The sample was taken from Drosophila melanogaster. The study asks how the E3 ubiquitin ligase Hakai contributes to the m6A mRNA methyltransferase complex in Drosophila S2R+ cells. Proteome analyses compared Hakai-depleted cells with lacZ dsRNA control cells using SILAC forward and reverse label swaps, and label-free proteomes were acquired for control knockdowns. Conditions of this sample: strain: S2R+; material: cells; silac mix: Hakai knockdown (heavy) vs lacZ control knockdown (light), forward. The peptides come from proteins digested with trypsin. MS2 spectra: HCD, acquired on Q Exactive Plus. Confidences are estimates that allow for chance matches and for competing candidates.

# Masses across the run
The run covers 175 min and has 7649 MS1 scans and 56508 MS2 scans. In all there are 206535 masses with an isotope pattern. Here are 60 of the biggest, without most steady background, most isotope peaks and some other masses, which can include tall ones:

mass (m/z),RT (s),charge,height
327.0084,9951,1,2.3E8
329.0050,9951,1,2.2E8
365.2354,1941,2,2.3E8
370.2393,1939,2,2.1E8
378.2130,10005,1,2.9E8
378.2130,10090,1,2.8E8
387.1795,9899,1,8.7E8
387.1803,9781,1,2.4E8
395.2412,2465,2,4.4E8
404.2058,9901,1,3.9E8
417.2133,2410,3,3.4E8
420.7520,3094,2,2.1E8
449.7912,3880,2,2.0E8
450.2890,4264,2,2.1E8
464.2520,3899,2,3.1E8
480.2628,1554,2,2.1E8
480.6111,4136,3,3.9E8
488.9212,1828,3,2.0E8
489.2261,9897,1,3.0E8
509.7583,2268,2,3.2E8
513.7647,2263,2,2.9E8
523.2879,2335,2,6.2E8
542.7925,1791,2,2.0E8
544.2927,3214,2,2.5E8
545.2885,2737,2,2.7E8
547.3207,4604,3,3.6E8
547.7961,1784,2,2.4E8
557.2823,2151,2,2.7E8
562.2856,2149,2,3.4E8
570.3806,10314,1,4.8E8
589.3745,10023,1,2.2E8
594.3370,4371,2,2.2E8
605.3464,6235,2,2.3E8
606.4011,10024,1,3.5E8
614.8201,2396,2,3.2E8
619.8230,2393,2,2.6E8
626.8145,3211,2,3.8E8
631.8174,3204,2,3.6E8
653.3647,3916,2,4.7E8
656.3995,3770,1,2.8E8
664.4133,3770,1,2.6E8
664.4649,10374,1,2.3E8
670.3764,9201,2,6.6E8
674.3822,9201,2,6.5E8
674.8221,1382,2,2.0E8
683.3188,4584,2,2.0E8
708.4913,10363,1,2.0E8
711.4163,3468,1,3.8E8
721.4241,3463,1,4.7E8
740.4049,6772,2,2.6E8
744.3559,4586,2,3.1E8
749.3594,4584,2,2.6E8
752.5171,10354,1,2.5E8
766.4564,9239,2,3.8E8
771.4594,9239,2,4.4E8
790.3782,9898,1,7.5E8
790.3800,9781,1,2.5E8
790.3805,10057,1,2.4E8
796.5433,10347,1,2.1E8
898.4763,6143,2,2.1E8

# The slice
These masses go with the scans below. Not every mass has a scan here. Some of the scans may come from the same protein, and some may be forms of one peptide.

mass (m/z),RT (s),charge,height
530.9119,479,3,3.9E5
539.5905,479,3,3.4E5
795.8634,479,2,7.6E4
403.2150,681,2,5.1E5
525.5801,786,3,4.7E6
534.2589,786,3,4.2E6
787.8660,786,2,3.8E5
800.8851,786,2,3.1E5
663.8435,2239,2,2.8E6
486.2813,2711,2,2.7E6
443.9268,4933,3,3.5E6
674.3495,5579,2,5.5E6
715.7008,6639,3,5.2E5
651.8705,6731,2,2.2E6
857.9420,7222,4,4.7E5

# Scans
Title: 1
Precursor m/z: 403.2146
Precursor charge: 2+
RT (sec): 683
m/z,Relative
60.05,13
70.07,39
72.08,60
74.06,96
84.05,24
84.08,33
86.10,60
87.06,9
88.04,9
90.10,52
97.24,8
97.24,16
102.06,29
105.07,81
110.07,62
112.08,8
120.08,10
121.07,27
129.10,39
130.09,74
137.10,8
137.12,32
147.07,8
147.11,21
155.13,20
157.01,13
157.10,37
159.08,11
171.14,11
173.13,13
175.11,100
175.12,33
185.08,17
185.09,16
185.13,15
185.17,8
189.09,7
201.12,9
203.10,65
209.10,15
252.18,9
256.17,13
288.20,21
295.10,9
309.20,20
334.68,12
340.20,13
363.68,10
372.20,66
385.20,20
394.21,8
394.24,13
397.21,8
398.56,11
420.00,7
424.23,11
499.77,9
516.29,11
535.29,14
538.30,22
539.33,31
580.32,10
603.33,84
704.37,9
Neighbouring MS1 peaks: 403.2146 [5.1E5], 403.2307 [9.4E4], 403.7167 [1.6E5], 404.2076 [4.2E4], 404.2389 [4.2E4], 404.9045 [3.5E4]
First choice: TTSIM(ox)TK(+8) [high, 99%]
Protein: RNA-binding protein NOB1 (Dmel\CG2972, Q9W2Y4)
Identified fragments: 155.13 y1, 256.17 y2, 516.29 y4, 603.33 y5, 704.37 y6, 203.10 b2, 137.12 y1-H2O, 385.20 y3-H2O, 539.33 y5-CH4SO, 185.09 b2-H2O, 74.06 a1, 175.11 a2, 394.21 p-H2O^2, 60.05 imm. S, 86.10 imm. L/I

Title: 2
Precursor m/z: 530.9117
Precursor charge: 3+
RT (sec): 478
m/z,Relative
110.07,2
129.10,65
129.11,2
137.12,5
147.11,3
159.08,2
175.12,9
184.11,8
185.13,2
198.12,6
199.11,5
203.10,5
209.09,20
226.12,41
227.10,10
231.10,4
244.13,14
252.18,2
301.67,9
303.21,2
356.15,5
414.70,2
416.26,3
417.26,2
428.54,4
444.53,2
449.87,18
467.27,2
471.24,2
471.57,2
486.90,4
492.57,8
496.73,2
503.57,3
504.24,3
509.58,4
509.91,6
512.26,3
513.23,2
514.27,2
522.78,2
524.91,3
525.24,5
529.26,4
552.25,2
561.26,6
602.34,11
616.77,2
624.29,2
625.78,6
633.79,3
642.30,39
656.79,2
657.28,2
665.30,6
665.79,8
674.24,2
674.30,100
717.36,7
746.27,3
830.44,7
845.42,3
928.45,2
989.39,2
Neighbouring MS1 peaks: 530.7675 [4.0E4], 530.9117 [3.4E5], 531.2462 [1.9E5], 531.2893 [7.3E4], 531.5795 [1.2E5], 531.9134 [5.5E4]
First choice: DKPEEM(ox)QDANNKR [high, 99%]
Protein: RNA-binding protein NOB1 (Dmel\CG2972, Q9W2Y4)
Identified fragments: 175.12 y1, 303.21 y2, 417.26 y3, 602.34 y5, 301.67 y5^2, 717.36 y6, 845.42 y7, 496.73 y8^2, 561.26 y9^2, 625.78 y10^2, 674.30 y11^2, 449.87 y11^3, 492.57 y12^3, 244.13 b2, 989.39 b8, 514.27 y4-NH3, 414.70 y7-NH3^2, 529.26 y9-CH4SO^2, 552.25 y9-H2O^2, 616.77 y10-H2O^2, 642.30 y11-CH4SO^2, 665.30 y11-H2O^2, 665.79 y11-NH3^2, 226.12 b2-H2O, 227.10 b2-NH3, 509.58 p-CH4SO^3, 524.91 p-H2O^3, 356.15 int(PEE), 746.27 int(PEEM(ox)QD), 509.91 p-CH4SO^3 M+1, 525.24 p-H2O^3 M+1

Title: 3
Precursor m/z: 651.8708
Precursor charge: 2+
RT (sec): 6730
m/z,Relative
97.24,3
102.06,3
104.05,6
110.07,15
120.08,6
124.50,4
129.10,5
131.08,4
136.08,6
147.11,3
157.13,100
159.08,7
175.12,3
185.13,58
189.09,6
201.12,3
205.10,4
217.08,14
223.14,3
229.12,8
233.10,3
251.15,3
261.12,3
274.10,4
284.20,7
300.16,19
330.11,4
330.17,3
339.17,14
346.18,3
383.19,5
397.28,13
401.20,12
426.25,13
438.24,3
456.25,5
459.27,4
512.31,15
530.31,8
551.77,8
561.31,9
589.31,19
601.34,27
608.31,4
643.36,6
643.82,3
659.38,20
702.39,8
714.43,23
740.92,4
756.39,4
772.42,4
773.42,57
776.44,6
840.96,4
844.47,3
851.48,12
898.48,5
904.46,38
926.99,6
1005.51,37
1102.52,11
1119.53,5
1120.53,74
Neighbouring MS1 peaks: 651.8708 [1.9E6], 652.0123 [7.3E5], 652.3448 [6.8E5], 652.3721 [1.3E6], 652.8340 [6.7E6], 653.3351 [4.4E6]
First choice: (pyro)-QLNLHLAALNGR [high, 99%]
Protein: RNA-binding protein NOB1 (Dmel\CG2972, Q9W2Y4)
Identified fragments: 175.12 y1, 346.18 y3, 459.27 y4, 530.31 y5, 601.34 y6, 714.43 y7, 851.48 y8, 426.25 y8^2, 339.17 b3, 589.31 b5, 702.39 b6, 844.47 b8, 561.31 a5, 643.36 p-NH3^2, 110.07 imm. H

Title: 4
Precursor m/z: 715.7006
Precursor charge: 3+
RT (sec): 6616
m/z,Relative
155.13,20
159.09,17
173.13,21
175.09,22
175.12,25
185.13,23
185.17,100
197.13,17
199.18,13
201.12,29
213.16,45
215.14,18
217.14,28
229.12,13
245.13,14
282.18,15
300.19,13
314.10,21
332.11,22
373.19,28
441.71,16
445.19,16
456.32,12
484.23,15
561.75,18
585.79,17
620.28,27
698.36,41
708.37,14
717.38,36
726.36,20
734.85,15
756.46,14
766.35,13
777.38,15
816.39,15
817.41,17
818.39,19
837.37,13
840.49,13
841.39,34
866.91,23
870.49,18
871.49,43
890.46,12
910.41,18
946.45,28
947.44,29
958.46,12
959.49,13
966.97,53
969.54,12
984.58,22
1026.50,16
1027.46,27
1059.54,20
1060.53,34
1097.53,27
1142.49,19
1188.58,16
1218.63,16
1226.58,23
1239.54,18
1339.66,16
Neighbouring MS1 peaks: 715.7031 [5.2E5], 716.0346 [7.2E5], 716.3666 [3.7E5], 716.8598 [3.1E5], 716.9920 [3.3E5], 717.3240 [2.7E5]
First choice: VISLTYELEADNVGTDHLR [high, 99%]
Protein: RNA-binding protein NOB1 (Dmel\CG2972, Q9W2Y4)
Identified fragments: 175.12 y1, 698.36 y6, 1026.50 y9, 1097.53 y10, 1226.58 y11, 1339.66 y12, 734.85 y13^2, 816.39 y14^2, 866.91 y15^2, 966.97 y17^2, 213.16 b2, 300.19 b3, 958.46 y17-NH3^2, 282.18 b3-H2O, 185.17 a2

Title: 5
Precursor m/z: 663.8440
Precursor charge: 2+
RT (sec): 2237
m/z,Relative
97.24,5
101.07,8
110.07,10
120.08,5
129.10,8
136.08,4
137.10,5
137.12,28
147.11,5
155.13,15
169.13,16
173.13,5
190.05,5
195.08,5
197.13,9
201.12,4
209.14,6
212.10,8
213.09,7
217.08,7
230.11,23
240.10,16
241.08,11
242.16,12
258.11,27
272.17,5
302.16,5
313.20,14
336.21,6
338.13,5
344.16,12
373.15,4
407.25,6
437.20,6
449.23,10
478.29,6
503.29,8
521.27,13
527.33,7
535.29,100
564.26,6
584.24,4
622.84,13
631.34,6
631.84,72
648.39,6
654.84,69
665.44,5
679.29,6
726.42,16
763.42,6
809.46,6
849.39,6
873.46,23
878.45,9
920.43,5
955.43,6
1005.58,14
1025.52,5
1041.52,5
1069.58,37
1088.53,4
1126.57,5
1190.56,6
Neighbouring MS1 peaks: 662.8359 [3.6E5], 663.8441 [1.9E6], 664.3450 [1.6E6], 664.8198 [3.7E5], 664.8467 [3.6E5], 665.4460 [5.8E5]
First choice: QEPVM(ox)AQTIASK(+8) [high, 99%]
Protein: RNA-binding protein NOB1 (Dmel\CG2972, Q9W2Y4)
Identified fragments: 155.13 y1, 242.16 y2, 313.20 y3, 527.33 y5, 726.42 y7, 873.46 y8, 1069.58 y10, 535.29 y10^2, 258.11 b2, 137.12 y1-H2O, 809.46 y8-CH4SO, 1005.58 y10-CH4SO, 503.29 y10-CH4SO^2, 240.10 b2-H2O, 241.08 b2-NH3, 338.13 b3-NH3, 437.20 b4-NH3, 584.24 b5-NH3, 101.07 a1, 230.11 a2, 654.84 p-H2O^2, 169.13 int(PV-CO), 197.13 int(PV), 344.16 int(PVM(ox))

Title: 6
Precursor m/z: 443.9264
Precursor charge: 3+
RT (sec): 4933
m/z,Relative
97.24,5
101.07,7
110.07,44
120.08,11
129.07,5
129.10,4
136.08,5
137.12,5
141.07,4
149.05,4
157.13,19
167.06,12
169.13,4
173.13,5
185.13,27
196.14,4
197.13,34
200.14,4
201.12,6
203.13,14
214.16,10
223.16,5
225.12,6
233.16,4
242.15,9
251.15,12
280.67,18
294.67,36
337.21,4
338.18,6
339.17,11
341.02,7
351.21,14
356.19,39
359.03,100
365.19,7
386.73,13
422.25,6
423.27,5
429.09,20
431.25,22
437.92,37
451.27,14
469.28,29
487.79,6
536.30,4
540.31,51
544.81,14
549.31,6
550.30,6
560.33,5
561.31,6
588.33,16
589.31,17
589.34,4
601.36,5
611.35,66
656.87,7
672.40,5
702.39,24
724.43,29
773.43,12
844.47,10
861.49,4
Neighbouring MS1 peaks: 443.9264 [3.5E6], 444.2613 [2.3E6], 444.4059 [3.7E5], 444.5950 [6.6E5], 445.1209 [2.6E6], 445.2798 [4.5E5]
First choice: QLNLHLAALNGR(+10) [high, 99%]
Protein: RNA-binding protein NOB1 (Dmel\CG2972, Q9W2Y4)
Identified fragments: 185.13 y1, 540.31 y5, 611.35 y6, 724.43 y7, 601.36 y11^2, 242.15 b2, 356.19 b3, 469.28 b4, 861.49 b8, 431.25 b8^2, 487.79 b9^2, 544.81 b10^2, 225.12 b2-NH3, 338.18 b3-H2O, 339.17 b3-NH3, 451.27 b4-H2O, 588.33 b5-H2O, 589.31 b5-NH3, 294.67 b5-H2O^2, 702.39 b6-NH3, 351.21 b6-H2O^2, 773.43 b7-NH3, 386.73 b7-H2O^2, 844.47 b8-NH3, 422.25 b8-H2O^2, 536.30 b10-NH3^2, 101.07 a1, 214.16 a2, 437.92 p-H2O^3, 223.16 int(LH-CO), 251.15 int(LH), 365.19 int(NLH), 110.07 imm. H

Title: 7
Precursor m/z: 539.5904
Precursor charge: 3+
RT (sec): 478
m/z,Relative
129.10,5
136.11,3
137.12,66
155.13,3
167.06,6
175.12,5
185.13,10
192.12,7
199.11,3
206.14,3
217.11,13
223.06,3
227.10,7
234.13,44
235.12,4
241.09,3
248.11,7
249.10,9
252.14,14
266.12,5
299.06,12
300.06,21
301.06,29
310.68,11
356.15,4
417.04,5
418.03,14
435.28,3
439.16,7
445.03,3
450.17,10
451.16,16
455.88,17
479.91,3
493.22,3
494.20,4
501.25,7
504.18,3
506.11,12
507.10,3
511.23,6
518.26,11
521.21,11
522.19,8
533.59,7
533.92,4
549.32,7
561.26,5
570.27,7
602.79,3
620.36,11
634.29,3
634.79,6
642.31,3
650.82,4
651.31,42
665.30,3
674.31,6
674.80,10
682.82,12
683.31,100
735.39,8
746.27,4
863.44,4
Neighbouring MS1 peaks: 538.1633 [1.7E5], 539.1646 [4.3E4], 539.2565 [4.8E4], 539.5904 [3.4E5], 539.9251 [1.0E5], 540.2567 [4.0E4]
First choice: DK(+8)PEEM(ox)QDANNK(+8)R(+10) [high, 99%]
Protein: RNA-binding protein NOB1 (Dmel\CG2972, Q9W2Y4)
Identified fragments: 185.13 y1, 435.28 y3, 549.32 y4, 620.36 y5, 310.68 y5^2, 735.39 y6, 863.44 y7, 570.27 y9^2, 634.79 y10^2, 683.31 y11^2, 455.88 y11^3, 501.25 y12^3, 252.14 b2, 561.26 y9-H2O^2, 602.79 y10-CH4SO^2, 651.31 y11-CH4SO^2, 674.31 y11-H2O^2, 674.80 y11-NH3^2, 234.13 b2-H2O, 235.12 b2-NH3, 518.26 p-CH4SO^3, 533.59 p-H2O^3, 533.92 p-NH3^3, 356.15 int(PEE), 746.27 int(PEEM(ox)QD)

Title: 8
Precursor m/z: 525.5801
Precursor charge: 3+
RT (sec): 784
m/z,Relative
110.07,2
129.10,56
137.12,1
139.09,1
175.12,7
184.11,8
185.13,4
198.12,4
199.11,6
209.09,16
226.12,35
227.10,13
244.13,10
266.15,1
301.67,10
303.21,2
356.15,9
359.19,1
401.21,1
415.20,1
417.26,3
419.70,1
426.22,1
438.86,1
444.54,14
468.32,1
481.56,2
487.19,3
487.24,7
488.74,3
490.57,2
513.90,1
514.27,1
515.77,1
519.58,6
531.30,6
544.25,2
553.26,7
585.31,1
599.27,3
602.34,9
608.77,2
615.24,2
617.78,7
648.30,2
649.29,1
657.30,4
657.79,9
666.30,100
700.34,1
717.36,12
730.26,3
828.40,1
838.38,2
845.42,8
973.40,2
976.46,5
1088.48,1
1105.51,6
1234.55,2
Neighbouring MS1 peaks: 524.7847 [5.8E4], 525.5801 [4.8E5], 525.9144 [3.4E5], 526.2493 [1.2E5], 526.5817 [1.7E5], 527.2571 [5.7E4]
Compared with scan 2, this peptide measures about 15.99 Da lighter. The peaks in common include that scan's b2, y1, y2, y3, y5, y5^2, y6 and y7. Shifted by that mass, divided by the ion's charge: scan 2's b8 to 973.40, y8^2 to 488.74, y9^2 to 553.26, y10^2 to 617.78, y11^2 to 666.30.
First choice: DKPEEMQDANNKR [high, 99%]
Protein: RNA-binding protein NOB1 (Dmel\CG2972, Q9W2Y4)
Identified fragments: 175.12 y1, 303.21 y2, 417.26 y3, 531.30 y4, 266.15 y4^2, 602.34 y5, 301.67 y5^2, 717.36 y6, 359.19 y6^2, 845.42 y7, 976.46 y8, 488.74 y8^2, 1105.51 y9, 553.26 y9^2, 1234.55 y10, 617.78 y10^2, 666.30 y11^2, 444.54 y11^3, 487.24 y12^3, 244.13 b2, 599.27 b5, 973.40 b8, 514.27 y4-NH3, 585.31 y5-NH3, 700.34 y6-NH3, 828.40 y7-NH3, 1088.48 y9-NH3, 544.25 y9-H2O^2, 608.77 y10-H2O^2, 657.30 y11-H2O^2, 657.79 y11-NH3^2, 226.12 b2-H2O, 227.10 b2-NH3, 519.58 p-H2O^3, 356.15 int(PEE), 487.19 int(PEEM), 615.24 int(PEEMQ)

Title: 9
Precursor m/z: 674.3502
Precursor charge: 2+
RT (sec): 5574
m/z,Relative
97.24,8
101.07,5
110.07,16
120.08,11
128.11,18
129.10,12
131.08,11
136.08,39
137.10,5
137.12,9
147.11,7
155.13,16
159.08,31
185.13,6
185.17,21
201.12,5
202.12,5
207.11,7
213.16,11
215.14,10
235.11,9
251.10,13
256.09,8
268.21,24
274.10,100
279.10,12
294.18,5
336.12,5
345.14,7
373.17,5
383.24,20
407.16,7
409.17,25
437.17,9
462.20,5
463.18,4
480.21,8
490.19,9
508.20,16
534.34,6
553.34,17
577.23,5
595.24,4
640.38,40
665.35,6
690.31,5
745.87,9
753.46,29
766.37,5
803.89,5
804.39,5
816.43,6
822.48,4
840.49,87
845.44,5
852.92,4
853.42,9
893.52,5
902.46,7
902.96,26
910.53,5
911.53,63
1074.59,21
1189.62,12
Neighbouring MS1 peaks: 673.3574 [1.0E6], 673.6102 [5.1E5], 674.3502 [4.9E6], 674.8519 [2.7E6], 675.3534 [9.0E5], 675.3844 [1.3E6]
First choice: TGDYASLSGIDLK(+8) [high, 99%]
Protein: RNA-binding protein NOB1 (Dmel\CG2972, Q9W2Y4)
Identified fragments: 155.13 y1, 268.21 y2, 383.24 y3, 553.34 y5, 640.38 y6, 753.46 y7, 840.49 y8, 911.53 y9, 1074.59 y10, 1189.62 y11, 159.08 b2, 274.10 b3, 437.17 b4, 508.20 b5, 595.24 b6, 137.12 y1-H2O, 822.48 y8-H2O, 893.52 y9-H2O, 256.09 b3-H2O, 490.19 b5-H2O, 577.23 b6-H2O, 690.31 b7-H2O, 131.08 a2, 409.17 a4, 480.21 a5, 665.35 p-H2O^2, 201.12 int(SL), 207.11 int(YA-CO), 235.11 int(YA), 251.10 int(DY-CO), 279.10 int(DY), 336.12 int(GDY), 373.17 int(SGID), 407.16 int(GDYA), 136.08 imm. Y

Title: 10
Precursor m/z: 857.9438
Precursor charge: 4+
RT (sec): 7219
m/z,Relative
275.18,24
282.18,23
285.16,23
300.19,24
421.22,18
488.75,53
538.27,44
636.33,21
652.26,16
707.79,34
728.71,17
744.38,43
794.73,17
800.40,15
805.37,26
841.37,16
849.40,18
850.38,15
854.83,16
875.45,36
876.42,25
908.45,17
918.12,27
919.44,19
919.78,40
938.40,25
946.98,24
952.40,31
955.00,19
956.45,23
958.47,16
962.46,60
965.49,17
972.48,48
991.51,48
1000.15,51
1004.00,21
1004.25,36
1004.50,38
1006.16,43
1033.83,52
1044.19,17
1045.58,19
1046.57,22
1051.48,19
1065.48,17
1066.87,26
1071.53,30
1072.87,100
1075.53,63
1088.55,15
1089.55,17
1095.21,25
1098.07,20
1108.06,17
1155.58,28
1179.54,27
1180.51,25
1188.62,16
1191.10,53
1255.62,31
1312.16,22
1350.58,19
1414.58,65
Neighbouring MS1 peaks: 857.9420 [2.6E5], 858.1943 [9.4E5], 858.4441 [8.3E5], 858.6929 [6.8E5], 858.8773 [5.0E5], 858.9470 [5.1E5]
First choice: VISLTYELEADNVGTDHLRQEPVMAQTIASK [fairly high, 90%]
Protein: RNA-binding protein NOB1 (Dmel\CG2972, Q9W2Y4)
Identified fragments: 1045.58 y10, 991.51 y18^2, 1098.07 y20^2, 1155.58 y21^2, 1191.10 y22^2, 1255.62 y23^2, 1312.16 y24^2, 918.12 y25^3, 972.48 y26^3, 1006.16 y27^3, 1072.87 y29^3, 300.19 b3, 1004.50 b27^3, 1089.55 y20-NH3^2, 282.18 b3-H2O

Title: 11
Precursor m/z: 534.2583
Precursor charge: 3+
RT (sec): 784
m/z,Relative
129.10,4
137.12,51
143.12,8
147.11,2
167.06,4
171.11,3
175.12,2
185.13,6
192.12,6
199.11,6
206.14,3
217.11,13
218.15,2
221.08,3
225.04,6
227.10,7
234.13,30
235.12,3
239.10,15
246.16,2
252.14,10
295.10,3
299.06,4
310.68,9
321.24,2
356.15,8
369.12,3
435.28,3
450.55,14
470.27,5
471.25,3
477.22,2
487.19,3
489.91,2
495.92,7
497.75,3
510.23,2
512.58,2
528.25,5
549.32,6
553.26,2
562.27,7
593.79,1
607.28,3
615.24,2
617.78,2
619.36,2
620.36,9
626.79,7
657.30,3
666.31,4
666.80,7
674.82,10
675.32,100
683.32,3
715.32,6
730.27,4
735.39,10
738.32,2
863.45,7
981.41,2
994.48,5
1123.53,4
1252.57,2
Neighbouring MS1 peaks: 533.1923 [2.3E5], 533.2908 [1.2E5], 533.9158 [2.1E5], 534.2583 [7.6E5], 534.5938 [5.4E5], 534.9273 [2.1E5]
Against scan 7, this peptide measures about 16.00 Da lighter. The peaks in common include scan 7's b2, y1, y3, y4, y5, y5^2, y6 and y7. Shifted by that mass, divided by the ion's charge: that scan's y9^2 to 562.27, y10^2 to 626.79, y11^2 to 675.32, y11^3 to 450.55, y12^3 to 495.92.
First choice: DK(+8)PEEMQDANNK(+8)R(+10) [high, 99%]
Protein: RNA-binding protein NOB1 (Dmel\CG2972, Q9W2Y4)
Identified fragments: 185.13 y1, 321.24 y2, 435.28 y3, 549.32 y4, 620.36 y5, 310.68 y5^2, 735.39 y6, 863.45 y7, 994.48 y8, 497.75 y8^2, 1123.53 y9, 562.27 y9^2, 1252.57 y10, 626.79 y10^2, 675.32 y11^2, 450.55 y11^3, 495.92 y12^3, 252.14 b2, 607.28 b5, 738.32 b6, 981.41 b8, 553.26 y9-H2O^2, 617.78 y10-H2O^2, 666.31 y11-H2O^2, 666.80 y11-NH3^2, 234.13 b2-H2O, 235.12 b2-NH3, 528.25 p-H2O^3, 199.11 int(PE-CO), 227.10 int(PE), 356.15 int(PEE), 487.19 int(PEEM), 615.24 int(PEEMQ), 730.27 int(PEEMQD)

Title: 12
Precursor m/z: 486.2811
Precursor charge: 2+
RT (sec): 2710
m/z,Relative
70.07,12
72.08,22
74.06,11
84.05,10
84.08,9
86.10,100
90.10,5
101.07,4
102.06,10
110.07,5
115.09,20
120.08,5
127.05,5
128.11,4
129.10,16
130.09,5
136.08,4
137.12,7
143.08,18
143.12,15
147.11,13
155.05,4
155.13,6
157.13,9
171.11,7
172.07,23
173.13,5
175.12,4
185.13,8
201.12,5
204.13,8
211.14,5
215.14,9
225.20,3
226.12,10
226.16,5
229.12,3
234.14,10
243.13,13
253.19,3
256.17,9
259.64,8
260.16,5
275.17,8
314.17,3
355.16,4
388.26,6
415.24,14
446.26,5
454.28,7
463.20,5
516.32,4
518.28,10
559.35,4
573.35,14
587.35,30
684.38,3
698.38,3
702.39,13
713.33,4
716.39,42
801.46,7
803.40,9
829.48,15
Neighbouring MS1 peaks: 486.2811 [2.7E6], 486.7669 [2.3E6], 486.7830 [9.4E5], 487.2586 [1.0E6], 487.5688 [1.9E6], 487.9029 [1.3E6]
First choice: AAIEAQLAGK [high, 99%]
Protein: RNA-binding protein NOB1 (Dmel\CG2972, Q9W2Y4)
Identified fragments: 147.11 y1, 204.13 y2, 275.17 y3, 388.26 y4, 516.32 y5, 587.35 y6, 716.39 y7, 829.48 y8, 415.24 y8^2, 143.08 b2, 256.17 b3, 129.10 y1-H2O, 130.09 y1-NH3, 698.38 y7-H2O, 115.09 a2, 157.13 int(AI-CO), 185.13 int(AI), 215.14 int(IE-CO), 243.13 int(IE), 314.17 int(AIE), 84.05 imm. E-H2O, 84.08 imm. K-NH3, 86.10 imm. L/I, 101.07 imm. Q, 102.06 imm. E

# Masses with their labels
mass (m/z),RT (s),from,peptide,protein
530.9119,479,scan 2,DKPEEM(ox)QDANNKR,RNA-binding protein NOB1 (Q9W2Y4)
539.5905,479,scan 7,DK(+8)PEEM(ox)QDANNK(+8)R(+10),RNA-binding protein NOB1 (Q9W2Y4)
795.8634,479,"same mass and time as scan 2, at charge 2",DKPEEM(ox)QDANNKR,RNA-binding protein NOB1 (Q9W2Y4)
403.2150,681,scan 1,TTSIM(ox)TK(+8),RNA-binding protein NOB1 (Q9W2Y4)
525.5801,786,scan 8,DKPEEMQDANNKR,RNA-binding protein NOB1 (Q9W2Y4)
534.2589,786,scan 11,DK(+8)PEEMQDANNK(+8)R(+10),RNA-binding protein NOB1 (Q9W2Y4)
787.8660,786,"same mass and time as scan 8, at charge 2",DKPEEMQDANNKR,RNA-binding protein NOB1 (Q9W2Y4)
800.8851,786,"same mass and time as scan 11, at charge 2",DK(+8)PEEMQDANNK(+8)R(+10),RNA-binding protein NOB1 (Q9W2Y4)
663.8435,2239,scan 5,QEPVM(ox)AQTIASK(+8),RNA-binding protein NOB1 (Q9W2Y4)
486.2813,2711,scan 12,AAIEAQLAGK,RNA-binding protein NOB1 (Q9W2Y4)
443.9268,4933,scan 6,QLNLHLAALNGR(+10),RNA-binding protein NOB1 (Q9W2Y4)
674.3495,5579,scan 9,TGDYASLSGIDLK(+8),RNA-binding protein NOB1 (Q9W2Y4)
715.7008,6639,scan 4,VISLTYELEADNVGTDHLR,RNA-binding protein NOB1 (Q9W2Y4)
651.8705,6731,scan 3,(pyro)-QLNLHLAALNGR,RNA-binding protein NOB1 (Q9W2Y4)
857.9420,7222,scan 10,VISLTYELEADNVGTDHLRQEPVMAQTIASK,RNA-binding protein NOB1 (Q9W2Y4)

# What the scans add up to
- Scans 1, 2, 3, 4, 5, 6, 7, 8, 9, 10, 11 and 12: 8 peptides of RNA-binding protein NOB1 (Dmel\CG2972, Q9W2Y4). These scans cover residues 77-133, 179-188, 306-317 and 335-341 of its 472 residues.